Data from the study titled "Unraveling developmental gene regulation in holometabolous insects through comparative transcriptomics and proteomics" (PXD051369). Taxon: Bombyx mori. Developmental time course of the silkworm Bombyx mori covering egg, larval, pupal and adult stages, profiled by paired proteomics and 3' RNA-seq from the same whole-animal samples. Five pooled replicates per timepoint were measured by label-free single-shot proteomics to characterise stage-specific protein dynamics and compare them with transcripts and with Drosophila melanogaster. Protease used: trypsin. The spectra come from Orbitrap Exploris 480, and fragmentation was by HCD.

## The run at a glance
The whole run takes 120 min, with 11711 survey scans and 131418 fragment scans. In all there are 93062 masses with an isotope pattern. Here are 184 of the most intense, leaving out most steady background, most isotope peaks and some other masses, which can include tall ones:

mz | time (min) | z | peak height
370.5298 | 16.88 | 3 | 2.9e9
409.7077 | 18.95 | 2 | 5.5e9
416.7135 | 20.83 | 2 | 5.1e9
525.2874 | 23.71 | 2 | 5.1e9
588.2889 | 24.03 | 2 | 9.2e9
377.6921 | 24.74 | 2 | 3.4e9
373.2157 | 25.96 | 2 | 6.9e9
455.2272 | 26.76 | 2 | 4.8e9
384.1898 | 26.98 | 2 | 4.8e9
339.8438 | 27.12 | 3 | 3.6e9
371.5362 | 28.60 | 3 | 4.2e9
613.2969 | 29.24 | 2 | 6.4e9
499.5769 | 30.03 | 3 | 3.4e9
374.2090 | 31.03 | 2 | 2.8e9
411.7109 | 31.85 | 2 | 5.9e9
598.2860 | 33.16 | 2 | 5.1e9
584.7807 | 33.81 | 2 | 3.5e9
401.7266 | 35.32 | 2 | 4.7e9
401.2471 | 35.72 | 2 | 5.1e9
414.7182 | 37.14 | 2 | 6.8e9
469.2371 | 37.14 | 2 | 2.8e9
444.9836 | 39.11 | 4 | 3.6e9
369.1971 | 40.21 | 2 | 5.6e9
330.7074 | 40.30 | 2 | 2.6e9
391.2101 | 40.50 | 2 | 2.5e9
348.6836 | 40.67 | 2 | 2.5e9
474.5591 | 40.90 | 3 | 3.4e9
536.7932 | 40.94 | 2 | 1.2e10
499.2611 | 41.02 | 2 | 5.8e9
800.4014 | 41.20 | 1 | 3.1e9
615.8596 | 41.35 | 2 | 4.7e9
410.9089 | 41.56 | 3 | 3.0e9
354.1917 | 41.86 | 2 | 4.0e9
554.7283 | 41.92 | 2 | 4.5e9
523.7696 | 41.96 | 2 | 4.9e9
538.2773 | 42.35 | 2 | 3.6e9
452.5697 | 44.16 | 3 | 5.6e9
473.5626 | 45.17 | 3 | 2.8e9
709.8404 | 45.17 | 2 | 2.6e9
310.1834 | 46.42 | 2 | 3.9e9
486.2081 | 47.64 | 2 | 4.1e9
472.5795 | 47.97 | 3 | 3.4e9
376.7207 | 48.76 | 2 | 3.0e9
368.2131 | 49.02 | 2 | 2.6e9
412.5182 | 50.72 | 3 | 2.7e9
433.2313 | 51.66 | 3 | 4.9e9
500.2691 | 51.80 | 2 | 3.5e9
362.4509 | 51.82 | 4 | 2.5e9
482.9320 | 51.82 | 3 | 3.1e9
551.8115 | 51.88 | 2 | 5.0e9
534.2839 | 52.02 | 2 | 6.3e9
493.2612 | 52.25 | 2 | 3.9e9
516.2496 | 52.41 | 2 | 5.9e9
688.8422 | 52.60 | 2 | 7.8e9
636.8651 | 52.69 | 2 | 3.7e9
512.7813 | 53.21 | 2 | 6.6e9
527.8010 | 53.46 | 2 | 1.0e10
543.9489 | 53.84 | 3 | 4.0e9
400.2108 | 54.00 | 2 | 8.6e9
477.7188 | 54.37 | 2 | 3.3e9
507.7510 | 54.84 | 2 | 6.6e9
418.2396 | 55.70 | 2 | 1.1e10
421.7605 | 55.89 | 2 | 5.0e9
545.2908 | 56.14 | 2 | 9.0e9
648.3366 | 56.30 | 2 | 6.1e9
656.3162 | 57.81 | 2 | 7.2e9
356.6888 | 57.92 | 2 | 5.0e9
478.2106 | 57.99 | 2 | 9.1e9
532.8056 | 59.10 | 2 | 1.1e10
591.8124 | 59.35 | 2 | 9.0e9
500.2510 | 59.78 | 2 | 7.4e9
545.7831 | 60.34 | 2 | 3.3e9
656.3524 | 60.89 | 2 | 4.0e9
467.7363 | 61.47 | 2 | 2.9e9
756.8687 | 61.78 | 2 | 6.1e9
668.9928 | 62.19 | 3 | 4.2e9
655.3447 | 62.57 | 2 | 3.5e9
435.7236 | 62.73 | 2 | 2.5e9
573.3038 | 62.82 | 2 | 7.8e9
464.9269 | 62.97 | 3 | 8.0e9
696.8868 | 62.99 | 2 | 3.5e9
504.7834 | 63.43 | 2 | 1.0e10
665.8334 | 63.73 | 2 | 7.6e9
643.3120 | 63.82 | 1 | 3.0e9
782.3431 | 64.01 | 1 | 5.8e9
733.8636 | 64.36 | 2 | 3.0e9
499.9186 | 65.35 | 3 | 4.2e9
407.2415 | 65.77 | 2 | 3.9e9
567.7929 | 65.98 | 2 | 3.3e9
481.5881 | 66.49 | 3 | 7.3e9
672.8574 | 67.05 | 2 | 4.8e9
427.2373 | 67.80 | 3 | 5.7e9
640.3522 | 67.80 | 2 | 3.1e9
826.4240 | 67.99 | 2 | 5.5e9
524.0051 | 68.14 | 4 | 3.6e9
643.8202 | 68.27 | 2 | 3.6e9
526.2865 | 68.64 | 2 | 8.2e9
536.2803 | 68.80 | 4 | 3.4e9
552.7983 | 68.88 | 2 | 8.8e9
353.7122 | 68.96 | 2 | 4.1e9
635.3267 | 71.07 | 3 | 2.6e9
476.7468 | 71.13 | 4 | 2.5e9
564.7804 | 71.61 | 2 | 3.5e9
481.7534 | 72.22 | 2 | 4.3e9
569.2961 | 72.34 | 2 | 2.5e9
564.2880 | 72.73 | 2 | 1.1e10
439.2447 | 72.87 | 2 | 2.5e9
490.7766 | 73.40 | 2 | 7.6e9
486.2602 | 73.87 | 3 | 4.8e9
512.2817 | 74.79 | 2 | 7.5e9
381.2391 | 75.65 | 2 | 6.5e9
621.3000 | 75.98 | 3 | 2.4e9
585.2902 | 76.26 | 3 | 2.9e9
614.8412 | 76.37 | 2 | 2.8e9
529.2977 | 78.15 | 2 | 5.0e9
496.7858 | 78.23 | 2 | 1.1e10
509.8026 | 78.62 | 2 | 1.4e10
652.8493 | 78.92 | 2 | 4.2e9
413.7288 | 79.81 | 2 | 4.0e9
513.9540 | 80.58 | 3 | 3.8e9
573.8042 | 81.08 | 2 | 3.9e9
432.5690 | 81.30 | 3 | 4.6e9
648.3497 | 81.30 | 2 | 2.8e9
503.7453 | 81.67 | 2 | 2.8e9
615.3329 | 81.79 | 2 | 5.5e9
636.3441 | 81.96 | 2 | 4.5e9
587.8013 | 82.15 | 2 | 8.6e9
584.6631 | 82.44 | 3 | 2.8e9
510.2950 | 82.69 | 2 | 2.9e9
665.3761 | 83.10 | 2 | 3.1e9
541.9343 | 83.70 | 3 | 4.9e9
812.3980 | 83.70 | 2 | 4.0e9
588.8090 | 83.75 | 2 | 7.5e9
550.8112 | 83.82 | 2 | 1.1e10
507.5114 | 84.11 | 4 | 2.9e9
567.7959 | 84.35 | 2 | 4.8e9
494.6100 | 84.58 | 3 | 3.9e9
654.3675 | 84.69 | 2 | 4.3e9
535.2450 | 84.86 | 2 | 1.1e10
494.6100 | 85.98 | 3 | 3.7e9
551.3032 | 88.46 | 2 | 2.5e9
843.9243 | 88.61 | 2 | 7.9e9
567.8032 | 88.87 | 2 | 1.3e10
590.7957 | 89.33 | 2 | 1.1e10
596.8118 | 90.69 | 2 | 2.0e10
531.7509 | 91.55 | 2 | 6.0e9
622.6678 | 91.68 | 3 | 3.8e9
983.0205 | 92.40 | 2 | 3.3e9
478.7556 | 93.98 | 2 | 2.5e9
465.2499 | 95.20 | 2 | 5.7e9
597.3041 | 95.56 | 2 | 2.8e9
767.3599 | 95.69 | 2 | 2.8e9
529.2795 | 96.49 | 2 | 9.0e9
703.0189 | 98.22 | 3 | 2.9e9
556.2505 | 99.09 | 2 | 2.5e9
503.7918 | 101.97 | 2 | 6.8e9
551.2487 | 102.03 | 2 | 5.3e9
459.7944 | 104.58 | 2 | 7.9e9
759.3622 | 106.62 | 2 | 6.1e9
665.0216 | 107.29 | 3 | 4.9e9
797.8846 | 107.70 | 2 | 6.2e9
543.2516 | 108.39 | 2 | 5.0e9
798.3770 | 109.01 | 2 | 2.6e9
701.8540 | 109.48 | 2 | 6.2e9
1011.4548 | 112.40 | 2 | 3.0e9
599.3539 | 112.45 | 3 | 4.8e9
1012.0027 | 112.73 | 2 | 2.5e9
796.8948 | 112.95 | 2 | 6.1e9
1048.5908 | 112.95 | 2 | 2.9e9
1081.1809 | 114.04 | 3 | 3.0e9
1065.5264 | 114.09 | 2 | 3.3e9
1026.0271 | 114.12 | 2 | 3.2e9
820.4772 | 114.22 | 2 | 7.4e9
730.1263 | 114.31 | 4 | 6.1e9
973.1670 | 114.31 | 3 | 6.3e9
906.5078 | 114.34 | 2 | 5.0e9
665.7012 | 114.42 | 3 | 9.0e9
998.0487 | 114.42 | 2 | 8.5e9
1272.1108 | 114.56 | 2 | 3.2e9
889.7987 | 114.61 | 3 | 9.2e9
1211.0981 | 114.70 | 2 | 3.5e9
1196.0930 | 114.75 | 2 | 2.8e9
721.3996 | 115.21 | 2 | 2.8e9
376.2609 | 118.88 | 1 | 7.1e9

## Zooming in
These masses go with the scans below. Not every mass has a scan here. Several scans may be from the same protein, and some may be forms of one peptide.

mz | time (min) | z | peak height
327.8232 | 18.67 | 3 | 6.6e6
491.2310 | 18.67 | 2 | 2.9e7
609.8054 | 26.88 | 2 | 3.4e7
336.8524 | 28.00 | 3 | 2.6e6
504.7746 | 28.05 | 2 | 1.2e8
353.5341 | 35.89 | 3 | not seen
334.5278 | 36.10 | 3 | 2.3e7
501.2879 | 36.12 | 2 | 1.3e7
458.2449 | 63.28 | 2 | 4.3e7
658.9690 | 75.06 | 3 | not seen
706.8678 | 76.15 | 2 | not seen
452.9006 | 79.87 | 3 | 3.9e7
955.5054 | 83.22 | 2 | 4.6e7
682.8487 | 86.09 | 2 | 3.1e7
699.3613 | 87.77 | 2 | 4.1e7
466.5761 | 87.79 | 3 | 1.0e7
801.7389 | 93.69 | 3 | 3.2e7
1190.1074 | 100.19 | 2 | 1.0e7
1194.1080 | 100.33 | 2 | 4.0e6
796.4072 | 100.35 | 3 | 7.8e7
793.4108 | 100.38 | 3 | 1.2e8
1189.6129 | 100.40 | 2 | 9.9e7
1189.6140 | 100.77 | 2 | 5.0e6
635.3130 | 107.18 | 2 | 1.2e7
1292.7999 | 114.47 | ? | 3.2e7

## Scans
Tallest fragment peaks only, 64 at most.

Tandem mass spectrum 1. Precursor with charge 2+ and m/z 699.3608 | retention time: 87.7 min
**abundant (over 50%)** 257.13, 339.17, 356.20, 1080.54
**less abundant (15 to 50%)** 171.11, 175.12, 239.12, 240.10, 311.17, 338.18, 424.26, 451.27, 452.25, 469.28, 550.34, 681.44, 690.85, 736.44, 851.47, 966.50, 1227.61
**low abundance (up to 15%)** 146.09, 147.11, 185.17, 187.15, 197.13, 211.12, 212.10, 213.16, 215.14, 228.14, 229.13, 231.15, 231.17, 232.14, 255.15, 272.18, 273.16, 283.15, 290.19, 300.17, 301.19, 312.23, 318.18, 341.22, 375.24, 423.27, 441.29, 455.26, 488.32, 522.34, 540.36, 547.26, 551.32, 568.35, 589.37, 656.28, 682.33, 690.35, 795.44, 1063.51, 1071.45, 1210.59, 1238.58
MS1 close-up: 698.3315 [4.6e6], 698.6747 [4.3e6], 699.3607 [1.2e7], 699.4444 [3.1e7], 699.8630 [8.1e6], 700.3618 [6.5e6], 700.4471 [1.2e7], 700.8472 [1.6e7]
Fragment ions:
m/z 1080.54: y9
m/z 1227.61: y10
m/z 171.11: b1
m/z 690.85: prec-NH3^2+
m/z 736.44: y6
m/z 851.47: y7
m/z 175.12: y1
m/z 966.50: y8
m/z 589.37: y5
m/z 1063.51: y9-NH3
m/z 690.35: prec-H2O^2+
m/z 375.24: y3
m/z 488.32: y4
m/z 318.18: b2
m/z 300.17: b2-H2O
m/z 547.26: b4
m/z 290.19: a2
m/z 1210.59: y10-NH3
Best match: [+42.0106]-KFNDDFTLTVR, 0.75 / K[+42.0106]FNDDFTLTVR, 0.10
The peaks do not settle the modification site.
Protein: a variant or close relative of Apolipophorins (A0A8R2AKU9)

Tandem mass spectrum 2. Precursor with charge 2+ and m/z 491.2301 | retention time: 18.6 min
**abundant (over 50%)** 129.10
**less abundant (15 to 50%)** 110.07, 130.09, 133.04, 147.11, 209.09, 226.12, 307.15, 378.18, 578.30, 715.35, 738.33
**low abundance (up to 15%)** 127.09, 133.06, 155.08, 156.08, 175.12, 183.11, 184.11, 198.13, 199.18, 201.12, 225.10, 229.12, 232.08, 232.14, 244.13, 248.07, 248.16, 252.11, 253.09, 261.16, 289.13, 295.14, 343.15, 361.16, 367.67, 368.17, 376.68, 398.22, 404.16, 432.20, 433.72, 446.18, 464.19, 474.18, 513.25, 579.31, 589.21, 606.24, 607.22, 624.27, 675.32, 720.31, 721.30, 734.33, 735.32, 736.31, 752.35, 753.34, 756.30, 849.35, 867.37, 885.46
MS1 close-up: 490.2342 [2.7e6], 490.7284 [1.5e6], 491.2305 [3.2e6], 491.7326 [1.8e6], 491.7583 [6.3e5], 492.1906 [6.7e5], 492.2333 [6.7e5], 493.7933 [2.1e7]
Fragment ions:
m/z 129.10: y1-H2O
m/z 738.33: y6
m/z 307.15: y2
m/z 147.11: y1
m/z 226.12: b2-H2O
m/z 578.30: y5
m/z 378.18: y3
m/z 133.04: Imm-C(cam)
m/z 130.09: y1-NH3
m/z 244.13: b2
m/z 361.16: y3-NH3
m/z 432.20: int. C[+57.0215]SLA
m/z 433.72: y7^2+
m/z 289.13: y2-H2O
m/z 675.32: b6
Best match: DKC[+57.0215]SLAC[+57.0215]K, 0.99
Protein: Apolipophorins (A0A8R2AKU9)

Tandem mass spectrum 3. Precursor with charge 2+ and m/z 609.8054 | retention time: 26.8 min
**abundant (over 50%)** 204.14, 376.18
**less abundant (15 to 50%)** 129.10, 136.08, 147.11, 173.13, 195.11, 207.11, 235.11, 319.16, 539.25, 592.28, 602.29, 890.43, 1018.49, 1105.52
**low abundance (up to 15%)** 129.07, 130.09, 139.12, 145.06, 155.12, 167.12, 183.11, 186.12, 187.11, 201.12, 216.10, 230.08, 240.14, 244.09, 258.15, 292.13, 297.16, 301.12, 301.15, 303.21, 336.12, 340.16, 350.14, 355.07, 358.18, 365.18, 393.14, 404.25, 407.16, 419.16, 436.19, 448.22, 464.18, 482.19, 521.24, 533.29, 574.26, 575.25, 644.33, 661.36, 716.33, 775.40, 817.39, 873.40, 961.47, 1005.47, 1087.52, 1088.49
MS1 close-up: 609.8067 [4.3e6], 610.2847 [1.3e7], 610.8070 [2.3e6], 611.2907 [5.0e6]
Fragment ions:
m/z 129.10: y1-H2O
m/z 1018.49: y10
m/z 1105.52: y11
m/z 147.11: y1
m/z 890.43: y8
m/z 173.13: a2
m/z 201.12: b2
m/z 404.25: y4
m/z 775.40: y7
m/z 240.14: b3-H2O
m/z 533.29: y5
m/z 130.09: y1-NH3
m/z 961.47: y9
m/z 303.21: y3
m/z 661.36: y6
m/z 216.10: int. SGA
m/z 183.11: b2-H2O
m/z 258.15: b3
m/z 244.09: int. GAD
m/z 873.40: y8-NH3
m/z 1087.52: y11-H2O
m/z 1088.49: y11-NH3
m/z 644.33: y6-NH3
Best match: LSGADNQETGVK, 0.98
Protein: Apolipophorins (A0A8R2AKU9)

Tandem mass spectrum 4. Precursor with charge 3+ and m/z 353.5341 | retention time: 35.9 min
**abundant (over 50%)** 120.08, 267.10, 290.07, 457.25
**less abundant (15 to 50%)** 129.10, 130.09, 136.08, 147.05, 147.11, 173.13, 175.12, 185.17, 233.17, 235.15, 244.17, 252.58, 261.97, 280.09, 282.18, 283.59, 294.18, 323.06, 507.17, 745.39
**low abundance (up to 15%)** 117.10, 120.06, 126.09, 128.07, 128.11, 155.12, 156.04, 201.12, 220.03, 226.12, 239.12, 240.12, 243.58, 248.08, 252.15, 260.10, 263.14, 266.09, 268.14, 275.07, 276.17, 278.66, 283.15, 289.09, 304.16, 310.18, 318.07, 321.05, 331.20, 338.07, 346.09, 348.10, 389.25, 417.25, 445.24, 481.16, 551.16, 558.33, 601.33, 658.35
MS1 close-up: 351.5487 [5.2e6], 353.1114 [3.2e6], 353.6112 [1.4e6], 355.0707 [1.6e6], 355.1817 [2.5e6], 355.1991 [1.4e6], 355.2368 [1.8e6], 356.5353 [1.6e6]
Fragment ions:
m/z 147.11: y1
m/z 173.13: a2
m/z 129.10: y1-H2O
m/z 130.09: y1-NH3
m/z 745.39: y7
m/z 201.12: b2
m/z 389.25: y3
m/z 658.35: y6
m/z 601.33: y5
Best match: LSISGPDGK[+57.0215]K, 0.40 / something unlisted, 0.60
Protein: Apolipophorins (A0A8R2AKU9), if the peptide is right

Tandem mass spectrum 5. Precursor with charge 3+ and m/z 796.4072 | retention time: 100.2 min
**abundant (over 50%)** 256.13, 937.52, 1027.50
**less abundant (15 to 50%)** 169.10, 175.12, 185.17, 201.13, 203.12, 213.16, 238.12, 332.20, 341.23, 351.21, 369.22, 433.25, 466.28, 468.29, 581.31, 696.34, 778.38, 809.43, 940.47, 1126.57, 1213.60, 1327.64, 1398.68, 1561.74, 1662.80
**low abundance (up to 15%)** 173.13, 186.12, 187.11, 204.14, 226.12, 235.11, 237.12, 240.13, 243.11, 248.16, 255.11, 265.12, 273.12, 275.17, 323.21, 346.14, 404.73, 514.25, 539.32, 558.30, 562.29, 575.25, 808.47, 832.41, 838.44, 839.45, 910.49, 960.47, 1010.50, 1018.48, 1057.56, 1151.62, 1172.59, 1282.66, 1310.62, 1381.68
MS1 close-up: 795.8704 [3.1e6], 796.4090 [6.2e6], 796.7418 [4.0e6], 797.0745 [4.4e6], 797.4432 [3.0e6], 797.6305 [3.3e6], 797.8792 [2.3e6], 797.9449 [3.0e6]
Fragment ions:
m/z 1027.50: y8
m/z 256.13: b3
m/z 169.10: b2
m/z 369.22: b4
m/z 1327.64: y11
m/z 1398.68: y12
m/z 351.21: b4-H2O
m/z 1213.60: y10
m/z 809.43: y6
m/z 1126.57: y9
m/z 213.16: int. LV
m/z 238.12: b3-H2O
m/z 581.31: y4
m/z 466.28: y3
m/z 468.29: b5
m/z 175.12: y1
m/z 940.47: y7
m/z 696.34: y5
m/z 1662.80: y14
m/z 185.17: int. LV-CO
m/z 1561.74: y13
m/z 201.13: int. SL
m/z 539.32: b6
m/z 808.47: b9-H2O
m/z 273.12: int. ANS
m/z 960.47: y17^2+
m/z 173.13: int. SL-CO
m/z 235.11: int. YA
m/z 255.11: int. ANS-H2O
m/z 187.11: int. SV
m/z 237.12: int. TY-CO
m/z 514.25: y8^2+
m/z 1310.62: y11-NH3
m/z 265.12: int. TY
Best match: PASLVASVTYANSVSMLDDKYR, 0.99
Protein: a variant or close relative of Apolipophorins (A0A8R2AKU9)

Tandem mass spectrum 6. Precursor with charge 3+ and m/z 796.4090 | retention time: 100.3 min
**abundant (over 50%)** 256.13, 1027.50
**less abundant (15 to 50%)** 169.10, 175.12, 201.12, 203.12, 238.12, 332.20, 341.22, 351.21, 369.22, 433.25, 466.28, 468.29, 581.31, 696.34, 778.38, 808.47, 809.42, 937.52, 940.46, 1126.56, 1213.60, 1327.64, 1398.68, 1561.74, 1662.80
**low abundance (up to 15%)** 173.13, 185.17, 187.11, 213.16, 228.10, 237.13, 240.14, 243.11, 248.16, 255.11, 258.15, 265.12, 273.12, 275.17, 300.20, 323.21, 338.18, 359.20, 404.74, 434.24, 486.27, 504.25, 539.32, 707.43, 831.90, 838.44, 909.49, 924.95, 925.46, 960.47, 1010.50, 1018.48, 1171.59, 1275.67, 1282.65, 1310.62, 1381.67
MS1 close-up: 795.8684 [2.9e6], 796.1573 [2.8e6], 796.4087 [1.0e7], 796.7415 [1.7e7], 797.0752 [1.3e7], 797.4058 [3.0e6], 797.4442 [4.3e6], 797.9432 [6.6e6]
The same precursor as scan 5 and at about the same time. Shared peaks include scan 5's y8, y9, y10, y11, y12, y13, y14 and y17^2+.
Fragment ions:
m/z 1027.50: y8
m/z 256.13: b3
m/z 169.10: b2
m/z 369.22: b4
m/z 1327.64: y11
m/z 1398.68: y12
m/z 1213.60: y10
m/z 809.42: y6
m/z 1126.56: y9
m/z 351.21: b4-H2O
m/z 238.12: b3-H2O
m/z 466.28: y3
m/z 468.29: b5
m/z 940.46: y7
m/z 696.34: y5
m/z 581.31: y4
m/z 1662.80: y14
m/z 175.12: y1
m/z 1561.74: y13
m/z 808.47: b9-H2O
m/z 201.12: int. SL
m/z 539.32: b6
m/z 213.16: int. LV
m/z 960.47: y17^2+
m/z 240.14: int. VAS-H2O
m/z 185.17: int. LV-CO
m/z 173.13: int. SL-CO
m/z 237.13: int. TY-CO
m/z 265.12: int. TY
m/z 831.90: y14^2+
m/z 925.46: y16^2+ isotope
m/z 273.12: int. ANS
m/z 255.11: int. ANS-H2O
m/z 1310.62: y11-NH3
m/z 359.20: int. ASVT
m/z 338.18: y2
m/z 187.11: int. SV
m/z 258.15: int. VAS
m/z 924.95: y16^2+
m/z 300.20: int. SLV
Best match: PASLVASVTYANSVSMLDDKYR, 0.99
Protein: a variant or close relative of Apolipophorins (A0A8R2AKU9)

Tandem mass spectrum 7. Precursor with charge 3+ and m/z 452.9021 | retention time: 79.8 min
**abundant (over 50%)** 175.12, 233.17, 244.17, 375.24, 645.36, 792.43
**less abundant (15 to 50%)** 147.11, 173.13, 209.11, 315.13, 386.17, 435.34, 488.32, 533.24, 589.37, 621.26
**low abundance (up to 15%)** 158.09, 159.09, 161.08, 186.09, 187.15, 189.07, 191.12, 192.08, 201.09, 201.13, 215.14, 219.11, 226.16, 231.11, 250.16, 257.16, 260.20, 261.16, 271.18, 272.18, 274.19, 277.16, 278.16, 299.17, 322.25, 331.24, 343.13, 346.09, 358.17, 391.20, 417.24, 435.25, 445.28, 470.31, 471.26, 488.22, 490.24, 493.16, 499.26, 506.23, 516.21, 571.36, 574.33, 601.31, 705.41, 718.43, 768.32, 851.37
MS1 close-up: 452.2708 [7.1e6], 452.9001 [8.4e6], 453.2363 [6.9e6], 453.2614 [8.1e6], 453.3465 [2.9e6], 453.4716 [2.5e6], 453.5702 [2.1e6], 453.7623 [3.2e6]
Fragment ions:
m/z 175.12: y1
m/z 375.24: y3
m/z 488.32: y4
m/z 621.26: b5
m/z 589.37: y5
m/z 158.09: y1-NH3
m/z 493.16: int. FN[+0.9840]DD
m/z 274.19: y2
m/z 768.32: b6
m/z 346.09: int. N[+0.9840]DD
m/z 506.23: b4
m/z 391.20: b3
m/z 257.16: y2-NH3
m/z 488.22: b4-H2O
m/z 470.31: y4-H2O
m/z 718.43: y6-H2O
m/z 571.36: y5-H2O
m/z 851.37: b7-H2O
Best match: KFN[+0.9840]DDFTLTVR, 0.80 / something unlisted, 0.20
Protein: a variant or close relative of Apolipophorins (A0A8R2AKU9), if the peptide is right

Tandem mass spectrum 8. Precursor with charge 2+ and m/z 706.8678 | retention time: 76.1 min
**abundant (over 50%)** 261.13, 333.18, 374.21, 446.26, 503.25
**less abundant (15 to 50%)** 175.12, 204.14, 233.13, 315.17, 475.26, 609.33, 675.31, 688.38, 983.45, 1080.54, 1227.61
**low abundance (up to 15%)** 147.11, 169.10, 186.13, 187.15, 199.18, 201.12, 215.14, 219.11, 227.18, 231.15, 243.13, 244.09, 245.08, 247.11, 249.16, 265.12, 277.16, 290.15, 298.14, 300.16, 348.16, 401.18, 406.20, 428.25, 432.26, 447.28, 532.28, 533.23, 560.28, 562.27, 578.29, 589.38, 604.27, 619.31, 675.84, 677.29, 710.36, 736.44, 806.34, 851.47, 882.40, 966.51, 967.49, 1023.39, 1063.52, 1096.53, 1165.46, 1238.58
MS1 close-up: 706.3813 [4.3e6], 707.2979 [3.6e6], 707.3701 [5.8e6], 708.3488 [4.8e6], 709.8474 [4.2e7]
Fragment ions:
m/z 1080.54: y9
m/z 175.12: y1
m/z 1227.61: y10
m/z 851.47: y7
m/z 736.44: y6
m/z 966.51: y8
m/z 806.34: b6-H2O
m/z 589.38: y5
m/z 677.29: b5
m/z 1063.52: y9-NH3
m/z 562.27: b4
Best match: K[+57.0215]FNDDFTLTVR, 0.85 / something unlisted, 0.15
Protein: a variant or close relative of Apolipophorins (A0A8R2AKU9)

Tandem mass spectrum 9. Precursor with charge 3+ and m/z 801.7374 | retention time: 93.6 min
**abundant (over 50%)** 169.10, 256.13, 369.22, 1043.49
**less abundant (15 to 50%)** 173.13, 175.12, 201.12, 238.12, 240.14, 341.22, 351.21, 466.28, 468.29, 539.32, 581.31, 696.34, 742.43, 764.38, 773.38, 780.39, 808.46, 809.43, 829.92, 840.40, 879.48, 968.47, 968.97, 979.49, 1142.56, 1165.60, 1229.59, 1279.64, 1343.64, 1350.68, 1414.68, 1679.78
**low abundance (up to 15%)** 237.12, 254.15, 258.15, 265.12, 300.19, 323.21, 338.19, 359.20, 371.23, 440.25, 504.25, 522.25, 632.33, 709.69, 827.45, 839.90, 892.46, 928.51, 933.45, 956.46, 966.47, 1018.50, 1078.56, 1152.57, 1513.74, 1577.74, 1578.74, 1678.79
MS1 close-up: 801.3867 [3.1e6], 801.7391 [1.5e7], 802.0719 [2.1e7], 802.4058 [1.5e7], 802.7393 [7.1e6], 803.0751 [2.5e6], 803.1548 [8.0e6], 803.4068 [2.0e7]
Against scan 6, this peptide measures about 15.99 Da heavier. Shared peaks include that scan's b5, b6, y1, y2, y3, y4, y5 and y6. Moved by the same mass: that scan's y7 to 956.46, y8 to 1043.49, y9 to 1142.56, y10 to 1229.59, y11 to 1343.64.
Fragment ions:
m/z 256.13: b3
m/z 169.10: b2
m/z 369.22: b4
m/z 1043.49: y8
m/z 979.49: y8-CH4SO
m/z 351.21: b4-H2O
m/z 238.12: b3-H2O
m/z 341.22: a4
m/z 466.28: y3
m/z 468.29: b5
m/z 809.43: y6
m/z 201.12: int. SL
m/z 1343.64: y11
m/z 175.12: y1
m/z 581.31: y4
m/z 1414.68: y12
m/z 968.97: y17^2+ isotope
m/z 1279.64: y11-CH4SO
m/z 696.34: y5
m/z 240.14: int. VAS-H2O
m/z 173.13: int. SL-CO
m/z 1350.68: y12-CH4SO
m/z 1229.59: y10
m/z 1142.56: y9
m/z 968.47: y17^2+
m/z 539.32: b6
m/z 808.46: b9-H2O
m/z 1165.60: y10-CH4SO
m/z 840.40: y14^2+ isotope
m/z 1078.56: y9-CH4SO
m/z 892.46: y7-CH4SO
m/z 522.25: y8^2+
m/z 237.12: int. TY-CO
m/z 956.46: y7
m/z 338.19: y2
m/z 1678.79: y14
m/z 1578.74: y13 isotope
m/z 258.15: int. VAS
m/z 1577.74: y13
m/z 839.90: y14^2+
m/z 300.19: int. SLV
m/z 371.23: int. ASLV
m/z 359.20: int. ASVT
m/z 1513.74: y13-CH4SO
m/z 265.12: int. TY
Best match: PASLVASVTYANSVSM[+15.9949]LDDKYR, 0.99
Protein: a variant or close relative of Apolipophorins (A0A8R2AKU9)

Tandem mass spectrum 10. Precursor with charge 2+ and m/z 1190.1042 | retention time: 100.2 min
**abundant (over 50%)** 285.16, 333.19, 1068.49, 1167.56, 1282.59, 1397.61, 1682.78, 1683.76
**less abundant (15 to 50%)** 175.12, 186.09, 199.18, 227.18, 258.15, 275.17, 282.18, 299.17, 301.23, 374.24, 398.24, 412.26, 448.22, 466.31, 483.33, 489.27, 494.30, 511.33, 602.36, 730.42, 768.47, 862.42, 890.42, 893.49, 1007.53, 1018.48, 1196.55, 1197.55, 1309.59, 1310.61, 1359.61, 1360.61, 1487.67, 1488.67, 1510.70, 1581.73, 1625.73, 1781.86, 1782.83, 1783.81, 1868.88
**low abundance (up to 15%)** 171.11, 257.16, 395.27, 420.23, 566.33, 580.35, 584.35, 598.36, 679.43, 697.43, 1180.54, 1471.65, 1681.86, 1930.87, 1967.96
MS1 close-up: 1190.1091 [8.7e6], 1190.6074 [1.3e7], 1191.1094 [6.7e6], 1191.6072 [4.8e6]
Fragment ions:
m/z 1682.78: y14
m/z 1282.59: y10
m/z 285.16: int. GQV
m/z 1397.61: y11
m/z 1167.56: y9
m/z 1868.88: y16
m/z 227.18: b2
m/z 412.26: b4
m/z 299.17: int. LGQ
m/z 1510.70: y12
m/z 1581.73: y13
m/z 186.09: int. GQ
m/z 199.18: a2
m/z 489.27: y4
m/z 602.36: y5
m/z 398.24: int. LGQV
m/z 511.33: b5
m/z 730.42: y6
m/z 483.33: a5
m/z 494.30: b5-NH3
m/z 275.17: y2
m/z 374.24: y3
m/z 1781.86: y15
m/z 258.15: y2-NH3
m/z 893.49: y7
m/z 257.16: y2-H2O
m/z 1967.96: y17
m/z 580.35: b6-H2O
m/z 697.43: b7
m/z 598.36: b6
m/z 171.11: int. LG
m/z 584.35: y5-H2O
Best match: LLGQVSVTALDN[+0.9840]C[+57.0215]NYQLDVQK, 0.98
Protein: Apolipophorins (A0A8R2AKU9)

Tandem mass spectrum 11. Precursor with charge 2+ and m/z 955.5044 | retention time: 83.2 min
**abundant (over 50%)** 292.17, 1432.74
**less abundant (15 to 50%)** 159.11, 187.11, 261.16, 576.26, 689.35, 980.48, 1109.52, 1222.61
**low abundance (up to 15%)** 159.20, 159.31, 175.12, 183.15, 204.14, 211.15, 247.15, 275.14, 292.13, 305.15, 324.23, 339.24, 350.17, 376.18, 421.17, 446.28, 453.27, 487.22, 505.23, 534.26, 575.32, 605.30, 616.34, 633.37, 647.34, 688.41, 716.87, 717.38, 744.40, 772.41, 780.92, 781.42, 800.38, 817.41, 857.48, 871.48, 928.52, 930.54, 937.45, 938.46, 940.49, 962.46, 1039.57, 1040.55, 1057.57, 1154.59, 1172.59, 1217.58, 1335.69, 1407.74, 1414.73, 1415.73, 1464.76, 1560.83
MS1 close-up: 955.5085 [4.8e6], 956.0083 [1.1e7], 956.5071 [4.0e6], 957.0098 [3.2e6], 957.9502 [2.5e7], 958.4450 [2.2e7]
Fragment ions:
m/z 1432.74: y13
m/z 292.17: int. YK
m/z 187.11: b2
m/z 159.11: a2
m/z 261.16: y3
m/z 1222.61: y11
m/z 980.48: y9
m/z 576.26: y6
m/z 1109.52: y10
m/z 689.35: y7
m/z 350.17: b3
m/z 376.18: y4
m/z 744.40: int. PILEYQ
m/z 183.15: int. PI-CO
m/z 505.23: y5
m/z 211.15: int. PI
m/z 781.42: y14^2+ isotope
m/z 453.27: int. PILE
m/z 817.41: y8
m/z 780.92: y14^2+
m/z 1335.69: y12
m/z 1415.73: y13-H2O isotope
m/z 324.23: int. PIL
m/z 204.14: y2
m/z 575.32: b5
m/z 1414.73: y13-H2O
m/z 1560.83: y14
m/z 772.41: y14-NH3^2+
m/z 717.38: y13^2+ isotope
m/z 716.87: y13^2+
m/z 800.38: y8-NH3
m/z 616.34: int. PILEY
m/z 292.13: int. YQ
m/z 930.54: b8
m/z 534.26: int. LEYQ
m/z 339.24: int. KPI
m/z 688.41: b6
m/z 487.22: y5-H2O
m/z 962.46: y9-H2O
m/z 421.17: int. EYQ
Best match: SVYKPILEYQLAEDGGK, 0.99
Protein: a variant or close relative of Apolipophorins (A0A8R2AKU9)

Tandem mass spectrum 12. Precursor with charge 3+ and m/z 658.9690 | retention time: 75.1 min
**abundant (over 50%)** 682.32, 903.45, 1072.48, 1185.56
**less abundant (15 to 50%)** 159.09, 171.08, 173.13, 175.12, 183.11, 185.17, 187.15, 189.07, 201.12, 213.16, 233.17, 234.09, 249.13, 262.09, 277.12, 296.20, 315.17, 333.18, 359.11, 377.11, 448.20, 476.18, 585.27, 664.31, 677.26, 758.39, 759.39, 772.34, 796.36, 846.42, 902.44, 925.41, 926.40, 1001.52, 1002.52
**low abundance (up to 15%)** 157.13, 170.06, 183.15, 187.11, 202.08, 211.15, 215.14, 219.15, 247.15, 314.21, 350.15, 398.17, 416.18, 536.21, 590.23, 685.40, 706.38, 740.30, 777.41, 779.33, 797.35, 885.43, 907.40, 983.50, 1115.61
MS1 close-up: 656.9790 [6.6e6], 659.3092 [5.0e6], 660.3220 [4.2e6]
Fragment ions:
m/z 1072.48: y9
m/z 682.32: y6
m/z 1185.56: y10
m/z 296.20: int. SII-H2O
m/z 201.12: int. SI
m/z 925.41: y8
m/z 377.11: b3
m/z 796.36: y7
m/z 173.13: int. SI-CO
m/z 585.27: y5
m/z 234.09: a2
m/z 677.26: b6
m/z 249.13: int. FE-CO
m/z 262.09: b2
m/z 315.17: y3-H2O
m/z 277.12: int. FE
m/z 183.11: int. SI-H2O
m/z 476.18: b4
m/z 664.31: y6-H2O
m/z 359.11: b3-H2O
m/z 772.34: b7-H2O
m/z 202.08: int. NS
m/z 907.40: y8-H2O
m/z 590.23: b5
m/z 350.15: int. PHN[+0.9840]
m/z 314.21: int. SII
m/z 536.21: int. PHN[+0.9840]GE
m/z 885.43: b8-H2O
m/z 416.18: int. DVNS
Best match: C[+57.0215]TDVNSIIFENPHN[+0.9840]GEK, 0.95
Protein: a variant or close relative of Apolipophorins (A0A8R2AKU9)

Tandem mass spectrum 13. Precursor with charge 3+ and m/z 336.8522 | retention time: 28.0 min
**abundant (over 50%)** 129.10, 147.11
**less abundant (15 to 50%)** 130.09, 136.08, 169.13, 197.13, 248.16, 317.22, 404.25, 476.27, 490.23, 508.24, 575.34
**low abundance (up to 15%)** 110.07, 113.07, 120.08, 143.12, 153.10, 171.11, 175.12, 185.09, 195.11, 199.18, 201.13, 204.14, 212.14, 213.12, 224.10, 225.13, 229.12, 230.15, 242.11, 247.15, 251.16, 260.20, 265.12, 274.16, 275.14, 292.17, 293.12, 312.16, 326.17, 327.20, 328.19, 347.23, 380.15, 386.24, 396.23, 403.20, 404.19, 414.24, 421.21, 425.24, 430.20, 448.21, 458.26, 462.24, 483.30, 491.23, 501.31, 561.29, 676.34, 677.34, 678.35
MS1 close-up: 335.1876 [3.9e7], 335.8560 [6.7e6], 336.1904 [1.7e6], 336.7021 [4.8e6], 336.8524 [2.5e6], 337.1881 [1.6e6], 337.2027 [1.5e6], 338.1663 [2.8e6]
Fragment ions:
m/z 129.10: y1-H2O
m/z 147.11: y1
m/z 130.09: y1-NH3
m/z 404.25: y4
m/z 136.08: Imm-Y
m/z 508.24: b4
m/z 490.23: b4-H2O
m/z 317.22: y3
m/z 421.21: b3
m/z 501.31: y5
m/z 403.20: b3-H2O
m/z 251.16: y5^2+
m/z 242.11: int. PSG
m/z 292.17: b2
m/z 260.20: y2
m/z 275.14: b2-NH3
m/z 483.30: y5-H2O
m/z 380.15: int. YES
m/z 386.24: y4-H2O
m/z 274.16: b2-H2O
m/z 224.10: int. PSG-H2O
Best match: KYESPSGIK, 0.99
Protein: Apolipophorins (A0A8R2AKU9)

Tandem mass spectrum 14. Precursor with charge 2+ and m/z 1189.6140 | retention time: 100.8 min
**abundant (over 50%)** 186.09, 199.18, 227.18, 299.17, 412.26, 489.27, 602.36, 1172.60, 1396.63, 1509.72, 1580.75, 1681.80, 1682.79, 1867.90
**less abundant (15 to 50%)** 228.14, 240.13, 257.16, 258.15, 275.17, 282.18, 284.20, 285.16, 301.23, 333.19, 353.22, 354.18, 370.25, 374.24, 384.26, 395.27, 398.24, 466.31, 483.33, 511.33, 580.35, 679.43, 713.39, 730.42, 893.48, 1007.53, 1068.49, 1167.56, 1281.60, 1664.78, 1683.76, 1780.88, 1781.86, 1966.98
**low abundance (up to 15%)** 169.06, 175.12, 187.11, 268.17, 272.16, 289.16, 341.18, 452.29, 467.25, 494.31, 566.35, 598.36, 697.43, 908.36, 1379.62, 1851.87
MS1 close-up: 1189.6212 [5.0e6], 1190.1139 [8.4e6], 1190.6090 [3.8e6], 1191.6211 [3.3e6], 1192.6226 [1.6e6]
Against scan 10, the neutral mass is about 0.98 Da lighter. Recurring here: scan 10's b7, y2, y3, y4, y5, y6, y7 and y9. Shifted by that mass: that scan's y10 to 1281.60, y11 to 1396.63, y12 to 1509.72, y13 to 1580.75, y14 to 1681.80.
Fragment ions:
m/z 1681.80: y14
m/z 227.18: b2
m/z 299.17: int. LGQ
m/z 1396.63: y11
m/z 199.18: a2
m/z 412.26: b4
m/z 1867.90: y16
m/z 489.27: y4
m/z 186.09: int. GQ
m/z 1509.72: y12
m/z 602.36: y5
m/z 1580.75: y13
m/z 285.16: int. GQV
m/z 1281.60: y10
m/z 398.24: int. LGQV
m/z 730.42: y6
m/z 511.33: b5
m/z 275.17: y2
m/z 258.15: y2-NH3
m/z 374.24: y3
m/z 893.48: y7
m/z 483.33: a5
m/z 1780.88: y15
m/z 1007.53: y8
m/z 257.16: y2-H2O
m/z 1167.56: y9
m/z 580.35: b6-H2O
m/z 228.14: int. QV
m/z 1664.78: y14-NH3
m/z 713.39: y6-NH3
m/z 384.26: a4
m/z 284.20: b3
m/z 1966.98: y17
m/z 1379.62: y11-NH3
m/z 598.36: b6
m/z 187.11: int. VS
m/z 494.31: b5-NH3
m/z 697.43: b7
m/z 272.16: int. VTA
Best match: LLGQVSVTALDNC[+57.0215]NYQLDVQK, 0.99
Protein: Apolipophorins (A0A8R2AKU9)

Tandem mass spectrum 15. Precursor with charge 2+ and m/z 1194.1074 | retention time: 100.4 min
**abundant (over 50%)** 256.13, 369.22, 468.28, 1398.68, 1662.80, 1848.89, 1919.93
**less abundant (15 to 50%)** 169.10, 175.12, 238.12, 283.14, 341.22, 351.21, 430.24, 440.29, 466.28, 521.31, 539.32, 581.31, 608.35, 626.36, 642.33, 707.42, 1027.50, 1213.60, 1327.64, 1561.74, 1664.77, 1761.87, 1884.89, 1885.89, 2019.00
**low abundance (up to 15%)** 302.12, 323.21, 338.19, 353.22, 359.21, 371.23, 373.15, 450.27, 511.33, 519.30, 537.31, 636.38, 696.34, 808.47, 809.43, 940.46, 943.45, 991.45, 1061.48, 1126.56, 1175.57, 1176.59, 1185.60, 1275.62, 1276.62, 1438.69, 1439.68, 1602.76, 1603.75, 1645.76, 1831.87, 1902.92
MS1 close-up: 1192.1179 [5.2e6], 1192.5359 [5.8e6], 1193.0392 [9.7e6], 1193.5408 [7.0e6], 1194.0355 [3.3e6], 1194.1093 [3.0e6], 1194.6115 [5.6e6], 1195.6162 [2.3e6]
Same neutral mass as scan 5, at another charge and at about the same time. The peaks in common include that scan's y7, y8, y9, y10, y11, y12, y13 and y14.
Fragment ions:
m/z 1662.80: y14
m/z 369.22: b4
m/z 1919.93: y17
m/z 256.13: b3
m/z 468.28: b5
m/z 1848.89: y16
m/z 1398.68: y12
m/z 351.21: b4-H2O
m/z 1561.74: y13
m/z 466.28: y3
m/z 581.31: y4
m/z 539.32: b6
m/z 1327.64: y11
m/z 341.22: a4
m/z 1027.50: y8
m/z 1761.87: y15
m/z 608.35: b7-H2O
m/z 238.12: b3-H2O
m/z 169.10: b2
m/z 175.12: y1
m/z 707.42: b8-H2O
m/z 2019.00: y18
m/z 626.36: b7
m/z 1213.60: y10
m/z 521.31: b6-H2O
m/z 808.47: b9-H2O
m/z 1126.56: y9
m/z 696.34: y5
m/z 511.33: a6
m/z 450.27: b5-H2O
m/z 1185.60: prec-NH3^2+
m/z 371.23: int. ASLV
m/z 1645.76: y14-NH3
m/z 940.46: y7
m/z 338.19: y2
m/z 1831.87: y16-NH3
Best match: PASLVASVTYANSVSMLDDKYR, 0.98
Protein: a variant or close relative of Apolipophorins (A0A8R2AKU9)

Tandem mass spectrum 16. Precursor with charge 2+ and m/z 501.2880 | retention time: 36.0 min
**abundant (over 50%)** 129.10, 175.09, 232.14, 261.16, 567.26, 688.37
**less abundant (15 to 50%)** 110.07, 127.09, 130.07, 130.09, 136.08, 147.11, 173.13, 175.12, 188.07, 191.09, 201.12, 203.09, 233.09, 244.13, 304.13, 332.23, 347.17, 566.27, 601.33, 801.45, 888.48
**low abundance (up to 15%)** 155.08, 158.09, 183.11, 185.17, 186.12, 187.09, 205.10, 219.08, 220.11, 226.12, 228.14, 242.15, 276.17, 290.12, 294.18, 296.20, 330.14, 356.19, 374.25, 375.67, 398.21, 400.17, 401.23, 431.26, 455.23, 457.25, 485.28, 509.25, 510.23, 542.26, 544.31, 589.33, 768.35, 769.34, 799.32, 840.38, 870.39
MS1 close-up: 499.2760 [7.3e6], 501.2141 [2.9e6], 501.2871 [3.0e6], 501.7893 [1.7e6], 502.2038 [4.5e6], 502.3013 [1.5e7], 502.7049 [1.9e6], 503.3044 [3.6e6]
Fragment ions:
m/z 688.37: y7
m/z 129.10: y1-H2O
m/z 173.13: a2
m/z 201.12: b2
m/z 888.48: y9
m/z 801.45: y8
m/z 147.11: y1
m/z 601.33: y6
m/z 130.09: y1-NH3
m/z 332.23: y3
m/z 544.31: y5
m/z 296.20: b3-H2O
m/z 183.11: b2-H2O
m/z 401.23: y8^2+
m/z 398.21: int. PDGK
Best match: LSISGPDGKK, 0.99
Protein: Apolipophorins (A0A8R2AKU9)

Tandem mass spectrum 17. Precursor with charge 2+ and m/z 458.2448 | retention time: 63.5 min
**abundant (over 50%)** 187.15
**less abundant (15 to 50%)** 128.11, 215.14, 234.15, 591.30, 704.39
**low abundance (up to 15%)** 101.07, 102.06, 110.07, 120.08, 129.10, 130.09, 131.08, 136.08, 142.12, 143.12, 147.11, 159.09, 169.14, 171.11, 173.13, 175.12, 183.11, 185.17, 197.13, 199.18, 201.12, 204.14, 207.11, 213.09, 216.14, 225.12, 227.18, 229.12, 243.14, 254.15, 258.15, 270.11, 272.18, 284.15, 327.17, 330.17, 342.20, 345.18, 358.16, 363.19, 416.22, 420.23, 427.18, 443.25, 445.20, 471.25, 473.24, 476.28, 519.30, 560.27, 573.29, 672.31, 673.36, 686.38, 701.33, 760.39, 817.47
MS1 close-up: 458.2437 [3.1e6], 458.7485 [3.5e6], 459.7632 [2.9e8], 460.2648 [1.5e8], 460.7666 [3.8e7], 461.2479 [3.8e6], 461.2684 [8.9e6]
Fragment ions:
m/z 215.14: a2
m/z 128.11: a1
m/z 129.10: y1-H2O
m/z 345.18: int. SISG
m/z 147.11: y1
m/z 560.27: y6
m/z 243.14: b2
m/z 225.12: b2-H2O
m/z 130.09: y1-NH3
m/z 473.24: y5
m/z 673.36: y7
m/z 204.14: y2
m/z 760.39: y8
m/z 416.22: y4
m/z 443.25: b4
m/z 270.11: int. GPD
m/z 258.15: int. ISG
Best match: [+42.0106]-LSISGPDGK, 0.90
Protein: Apolipophorins (A0A8R2AKU9)

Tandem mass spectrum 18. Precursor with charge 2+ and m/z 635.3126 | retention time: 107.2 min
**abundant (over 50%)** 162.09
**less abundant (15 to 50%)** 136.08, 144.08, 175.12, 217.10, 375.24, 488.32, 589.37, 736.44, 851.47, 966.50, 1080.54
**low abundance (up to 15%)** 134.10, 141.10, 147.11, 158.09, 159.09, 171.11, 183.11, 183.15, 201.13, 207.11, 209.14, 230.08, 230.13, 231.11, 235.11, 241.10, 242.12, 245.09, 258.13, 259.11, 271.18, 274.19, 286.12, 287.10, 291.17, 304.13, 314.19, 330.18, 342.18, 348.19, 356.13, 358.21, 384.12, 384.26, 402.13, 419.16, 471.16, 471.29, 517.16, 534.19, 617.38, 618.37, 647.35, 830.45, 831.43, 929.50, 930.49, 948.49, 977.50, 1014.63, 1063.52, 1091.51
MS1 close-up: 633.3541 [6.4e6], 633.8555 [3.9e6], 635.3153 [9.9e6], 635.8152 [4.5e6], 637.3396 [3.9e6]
Relative to scan 8, the neutral mass is about 143.11 Da lighter. The peaks in common include scan 8's y1, y5, y6, y7, y8 and y9. Moved by the same mass: scan 8's b4 to 419.16 (b3 here), b5 to 534.19 (b4 here).
Fragment ions:
m/z 162.09: a1
m/z 175.12: y1
m/z 966.50: y8
m/z 736.44: y6
m/z 589.37: y5
m/z 851.47: y7
m/z 1080.54: y9
m/z 488.32: y4
m/z 375.24: y3
m/z 517.16: b4-NH3
m/z 304.13: b2
m/z 287.10: b2-NH3
m/z 1063.52: y9-NH3
m/z 158.09: y1-NH3
m/z 286.12: b2-H2O
m/z 402.13: b3-NH3
m/z 183.11: int. TV-H2O
m/z 274.19: y2
m/z 534.19: b4
m/z 201.13: int. TV
m/z 230.08: int. ND
m/z 948.49: y8-H2O
m/z 419.16: b3
m/z 358.21: y3-NH3
m/z 471.29: y4-NH3
Best match: [+42.0106]-FNDDFTLTVR, 0.60 / something unlisted, 0.40
Protein: a variant or close relative of Apolipophorins (A0A8R2AKU9), if the peptide is right

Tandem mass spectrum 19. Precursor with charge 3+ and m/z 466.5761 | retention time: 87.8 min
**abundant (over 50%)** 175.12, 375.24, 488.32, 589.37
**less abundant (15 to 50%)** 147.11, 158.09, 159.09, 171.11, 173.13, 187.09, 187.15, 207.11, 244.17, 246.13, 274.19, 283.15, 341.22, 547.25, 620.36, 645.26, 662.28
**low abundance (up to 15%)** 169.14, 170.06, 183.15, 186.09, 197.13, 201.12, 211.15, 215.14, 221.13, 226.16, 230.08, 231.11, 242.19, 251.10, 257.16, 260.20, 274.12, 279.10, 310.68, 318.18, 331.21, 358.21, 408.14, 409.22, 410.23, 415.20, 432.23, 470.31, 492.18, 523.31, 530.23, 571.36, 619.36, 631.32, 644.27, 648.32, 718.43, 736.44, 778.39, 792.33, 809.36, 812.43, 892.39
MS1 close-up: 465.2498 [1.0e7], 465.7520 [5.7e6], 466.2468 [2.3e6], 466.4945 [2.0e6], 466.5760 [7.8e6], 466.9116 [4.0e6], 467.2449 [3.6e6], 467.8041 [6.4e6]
Relative to scan 8, the neutral mass is about 15.01 Da lighter. Recurring here: that scan's y1, y5 and y6. Moved by the same mass: that scan's b4 to 547.25, b5 to 662.28.
Fragment ions:
m/z 375.24: y3
m/z 488.32: y4
m/z 175.12: y1
m/z 589.37: y5
m/z 662.28: b5
m/z 187.15: int. TL-CO
m/z 274.19: y2
m/z 171.11: b1
m/z 158.09: y1-NH3
m/z 173.13: int. TV-CO
m/z 547.25: b4
m/z 645.26: b5-NH3
m/z 201.12: int. TV
m/z 215.14: int. TL
m/z 257.16: y2-NH3
m/z 470.31: y4-H2O
m/z 432.23: b3
m/z 492.18: int. FNDD
m/z 571.36: y5-H2O
m/z 644.27: b5-H2O
m/z 892.39: b7-H2O
m/z 197.13: int. TL-H2O
m/z 415.20: b3-NH3
m/z 530.23: b4-NH3
m/z 718.43: y6-H2O
m/z 736.44: y6
m/z 318.18: b2
m/z 792.33: b6-NH3
m/z 358.21: y3-NH3
m/z 230.08: int. ND
Best match: [+42.0106]-KFNDDFTLTVR, 0.90
Protein: a variant or close relative of Apolipophorins (A0A8R2AKU9)

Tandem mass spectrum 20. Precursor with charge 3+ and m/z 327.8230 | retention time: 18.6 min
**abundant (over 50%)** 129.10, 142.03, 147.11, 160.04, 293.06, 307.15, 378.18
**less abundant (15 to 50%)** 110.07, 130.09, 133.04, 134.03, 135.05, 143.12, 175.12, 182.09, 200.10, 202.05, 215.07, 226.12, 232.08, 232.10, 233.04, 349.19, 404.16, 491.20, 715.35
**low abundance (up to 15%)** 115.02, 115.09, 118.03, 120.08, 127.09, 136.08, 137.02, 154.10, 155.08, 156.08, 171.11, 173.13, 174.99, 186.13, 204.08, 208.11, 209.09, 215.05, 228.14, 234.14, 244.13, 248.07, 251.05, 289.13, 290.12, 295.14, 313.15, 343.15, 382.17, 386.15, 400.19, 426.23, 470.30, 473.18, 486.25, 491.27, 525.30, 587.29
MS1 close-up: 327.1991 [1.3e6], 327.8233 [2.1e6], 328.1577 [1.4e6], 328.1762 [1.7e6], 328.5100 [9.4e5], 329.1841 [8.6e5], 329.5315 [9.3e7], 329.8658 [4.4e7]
Same neutral mass as scan 2, at another charge and at about the same time. The peaks in common include that scan's b2, y1, y2 and y3.
Fragment ions:
m/z 129.10: y1-H2O
m/z 378.18: y3
m/z 147.11: y1
m/z 307.15: y2
m/z 130.09: y1-NH3
m/z 491.20: b4
m/z 133.04: Imm-C(cam)
m/z 404.16: b3
m/z 226.12: b2-H2O
m/z 473.18: b4-H2O
m/z 244.13: b2
m/z 289.13: y2-H2O
m/z 386.15: b3-H2O
m/z 290.12: y2-NH3
m/z 491.27: y4
Best match: DKC[+57.0215]SLAC[+57.0215]K, 0.99
Protein: Apolipophorins (A0A8R2AKU9)

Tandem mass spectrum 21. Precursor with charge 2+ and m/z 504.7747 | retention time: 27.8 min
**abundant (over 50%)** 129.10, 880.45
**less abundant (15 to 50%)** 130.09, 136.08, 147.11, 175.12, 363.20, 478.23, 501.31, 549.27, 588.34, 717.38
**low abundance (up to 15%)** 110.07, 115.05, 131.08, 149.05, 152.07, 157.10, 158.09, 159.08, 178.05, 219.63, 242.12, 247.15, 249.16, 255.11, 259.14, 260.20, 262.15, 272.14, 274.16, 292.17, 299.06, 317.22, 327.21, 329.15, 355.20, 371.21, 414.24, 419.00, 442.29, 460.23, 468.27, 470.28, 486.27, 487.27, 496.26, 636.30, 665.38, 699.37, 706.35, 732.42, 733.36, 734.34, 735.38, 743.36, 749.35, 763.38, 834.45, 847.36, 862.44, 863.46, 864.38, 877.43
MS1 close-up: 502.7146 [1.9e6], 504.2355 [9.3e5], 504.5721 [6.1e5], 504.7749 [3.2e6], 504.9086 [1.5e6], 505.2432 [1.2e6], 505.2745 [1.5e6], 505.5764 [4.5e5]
The same neutral mass as scan 13, in a different charge state and at about the same time. The peaks in common include that scan's b2, y1, y2, y3 and y5.
Fragment ions:
m/z 129.10: y1-H2O
m/z 880.45: y8
m/z 147.11: y1
m/z 136.08: Imm-Y
m/z 717.38: y7
m/z 130.09: y1-NH3
m/z 501.31: y5
m/z 588.34: y6
m/z 496.26: prec-NH3^2+
m/z 749.35: b7
m/z 862.44: b8
m/z 699.37: y7-H2O
m/z 317.22: y3
m/z 355.20: int. PSGI
m/z 260.20: y2
m/z 274.16: b2-H2O
m/z 242.12: int. PSG
m/z 292.17: b2
Best match: KYESPSGIK, 0.99
Protein: Apolipophorins (A0A8R2AKU9)

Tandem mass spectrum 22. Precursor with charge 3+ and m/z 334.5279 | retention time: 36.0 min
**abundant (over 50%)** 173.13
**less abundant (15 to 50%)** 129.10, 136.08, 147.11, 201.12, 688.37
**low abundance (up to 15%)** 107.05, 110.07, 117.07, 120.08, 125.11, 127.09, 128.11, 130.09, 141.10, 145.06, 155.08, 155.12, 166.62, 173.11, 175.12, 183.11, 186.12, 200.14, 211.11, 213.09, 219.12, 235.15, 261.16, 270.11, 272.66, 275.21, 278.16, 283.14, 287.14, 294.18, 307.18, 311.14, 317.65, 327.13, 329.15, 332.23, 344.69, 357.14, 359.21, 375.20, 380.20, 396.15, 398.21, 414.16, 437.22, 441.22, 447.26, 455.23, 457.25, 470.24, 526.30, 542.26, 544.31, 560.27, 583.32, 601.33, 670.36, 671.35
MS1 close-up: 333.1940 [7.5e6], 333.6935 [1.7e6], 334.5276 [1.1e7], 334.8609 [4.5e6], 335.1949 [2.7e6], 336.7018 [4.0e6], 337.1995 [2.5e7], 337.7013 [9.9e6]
The same neutral mass as scan 16, in a different charge state and at about the same time. Recurring here: scan 16's b2, y1, y3, y5, y6 and y7.
Fragment ions:
m/z 173.13: a2
m/z 688.37: y7
m/z 129.10: y1-H2O
m/z 147.11: y1
m/z 201.12: b2
m/z 601.33: y6
m/z 332.23: y3
m/z 130.09: y1-NH3
m/z 544.31: y5
m/z 186.12: int. GK
m/z 183.11: b2-H2O
m/z 398.21: int. PDGK
m/z 447.26: y4
m/z 213.09: int. PD
m/z 272.66: y5^2+
m/z 270.11: int. GPD
m/z 127.09: int. GP-CO
m/z 357.14: int. SGPD
m/z 275.21: y2
m/z 145.06: int. SG
m/z 117.07: int. SG-CO
m/z 344.69: y7^2+
m/z 166.62: y3^2+
m/z 670.36: y7-H2O
m/z 155.08: int. GP
m/z 327.13: int. GPDG
m/z 526.30: y5-H2O
m/z 583.32: y6-H2O
Best match: LSISGPDGKK, 0.99
Protein: Apolipophorins (A0A8R2AKU9)

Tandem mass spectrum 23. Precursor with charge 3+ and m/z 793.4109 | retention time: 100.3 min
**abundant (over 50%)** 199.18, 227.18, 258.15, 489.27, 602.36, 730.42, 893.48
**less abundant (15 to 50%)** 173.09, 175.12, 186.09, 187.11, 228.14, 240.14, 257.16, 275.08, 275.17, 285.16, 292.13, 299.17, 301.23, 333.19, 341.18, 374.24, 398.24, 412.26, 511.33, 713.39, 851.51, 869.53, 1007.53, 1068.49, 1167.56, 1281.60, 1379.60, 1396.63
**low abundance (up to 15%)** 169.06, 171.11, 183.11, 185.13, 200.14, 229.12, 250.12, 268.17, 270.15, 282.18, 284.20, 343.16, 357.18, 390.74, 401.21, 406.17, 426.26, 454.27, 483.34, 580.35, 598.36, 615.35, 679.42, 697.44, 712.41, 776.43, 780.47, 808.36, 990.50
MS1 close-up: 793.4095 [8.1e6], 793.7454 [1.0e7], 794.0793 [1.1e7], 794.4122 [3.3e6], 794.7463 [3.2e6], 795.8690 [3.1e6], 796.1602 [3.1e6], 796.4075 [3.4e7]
Same neutral mass as scan 14, at another charge and at about the same time. The peaks in common include that scan's y4, y5, y6, y7, y8, y9, y10 and y11.
Fragment ions:
m/z 199.18: a2
m/z 489.27: y4
m/z 602.36: y5
m/z 227.18: b2
m/z 893.48: y7
m/z 730.42: y6
m/z 258.15: y2-NH3
m/z 275.17: y2
m/z 1007.53: y8
m/z 374.24: y3
m/z 186.09: int. GQ
m/z 299.17: int. LGQ
m/z 257.16: y2-H2O
m/z 412.26: b4
m/z 713.39: y6-NH3
m/z 285.16: int. GQV
m/z 511.33: b5
m/z 228.14: int. QV
m/z 1396.63: y11
m/z 1167.56: y9
m/z 398.24: int. LGQV
m/z 275.08: int. NC[+57.0215]
m/z 187.11: int. VS
m/z 869.53: b9
m/z 1281.60: y10
m/z 851.51: b9-H2O
m/z 1379.60: y11-NH3
m/z 292.13: int. YQ
m/z 173.09: int. TA
m/z 580.35: b6-H2O
m/z 679.42: b7-H2O
m/z 171.11: int. LG
m/z 229.12: int. LD
m/z 990.50: y8-NH3
m/z 185.13: int. AL
m/z 200.14: int. QV-CO
m/z 483.34: a5
m/z 343.16: int. LDN
m/z 780.47: b8-H2O
m/z 697.44: b7
m/z 598.36: b6
m/z 712.41: y6-H2O
m/z 284.20: b3
m/z 401.21: int. TALD
m/z 406.17: int. NYQ
Best match: LLGQVSVTALDNC[+57.0215]NYQLDVQK, 0.99
Protein: Apolipophorins (A0A8R2AKU9)

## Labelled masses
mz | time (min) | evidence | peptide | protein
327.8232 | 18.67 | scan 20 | DKC[+57.0215]SLAC[+57.0215]K | Apolipophorins (A0A8R2AKU9)
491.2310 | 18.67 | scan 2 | DKC[+57.0215]SLAC[+57.0215]K | Apolipophorins (A0A8R2AKU9)
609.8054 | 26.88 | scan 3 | LSGADNQETGVK | Apolipophorins (A0A8R2AKU9)
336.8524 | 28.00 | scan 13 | KYESPSGIK | Apolipophorins (A0A8R2AKU9)
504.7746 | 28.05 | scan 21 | KYESPSGIK | Apolipophorins (A0A8R2AKU9)
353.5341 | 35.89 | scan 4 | LSISGPDGK[+57.0215]K (only a guess) | Apolipophorins (A0A8R2AKU9), if the peptide is right
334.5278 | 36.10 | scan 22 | LSISGPDGKK | Apolipophorins (A0A8R2AKU9)
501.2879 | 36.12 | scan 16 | LSISGPDGKK | Apolipophorins (A0A8R2AKU9)
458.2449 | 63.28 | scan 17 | [+42.0106]-LSISGPDGK | Apolipophorins (A0A8R2AKU9)
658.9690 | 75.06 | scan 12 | C[+57.0215]TDVNSIIFENPHN[+0.9840]GEK | a variant or close relative of Apolipophorins (A0A8R2AKU9)
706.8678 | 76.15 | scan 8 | K[+57.0215]FNDDFTLTVR | a variant or close relative of Apolipophorins (A0A8R2AKU9)
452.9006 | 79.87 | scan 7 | KFN[+0.9840]DDFTLTVR (uncertain) | a variant or close relative of Apolipophorins (A0A8R2AKU9), if the peptide is right
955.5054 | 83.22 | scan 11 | SVYKPILEYQLAEDGGK | a variant or close relative of Apolipophorins (A0A8R2AKU9)
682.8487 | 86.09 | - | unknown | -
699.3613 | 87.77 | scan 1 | [+42.0106]-KFNDDFTLTVR (site uncertain) | a variant or close relative of Apolipophorins (A0A8R2AKU9)
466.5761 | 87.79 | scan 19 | [+42.0106]-KFNDDFTLTVR | a variant or close relative of Apolipophorins (A0A8R2AKU9)
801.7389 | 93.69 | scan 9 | PASLVASVTYANSVSM[+15.9949]LDDKYR | a variant or close relative of Apolipophorins (A0A8R2AKU9)
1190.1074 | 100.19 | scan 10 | LLGQVSVTALDN[+0.9840]C[+57.0215]NYQLDVQK | Apolipophorins (A0A8R2AKU9)
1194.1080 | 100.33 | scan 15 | PASLVASVTYANSVSMLDDKYR | a variant or close relative of Apolipophorins (A0A8R2AKU9)
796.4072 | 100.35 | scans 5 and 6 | PASLVASVTYANSVSMLDDKYR | a variant or close relative of Apolipophorins (A0A8R2AKU9)
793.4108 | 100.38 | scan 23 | LLGQVSVTALDNC[+57.0215]NYQLDVQK | Apolipophorins (A0A8R2AKU9)
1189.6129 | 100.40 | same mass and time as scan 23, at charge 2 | LLGQVSVTALDNC[+57.0215]NYQLDVQK | Apolipophorins (A0A8R2AKU9)
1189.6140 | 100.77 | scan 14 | LLGQVSVTALDNC[+57.0215]NYQLDVQK | Apolipophorins (A0A8R2AKU9)
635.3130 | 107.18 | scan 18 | [+42.0106]-FNDDFTLTVR (uncertain) | a variant or close relative of Apolipophorins (A0A8R2AKU9), if the peptide is right
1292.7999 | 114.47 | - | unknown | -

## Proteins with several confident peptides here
- Scans 1, 2, 3, 5, 6, 8, 9, 10, 11, 12, 13, 14, 15, 16, 17, 19, 20, 21, 22 and 23: 10 peptides of Apolipophorins (A0A8R2AKU9) or of its close relatives. Scans 4, 7 and 18 may belong here too.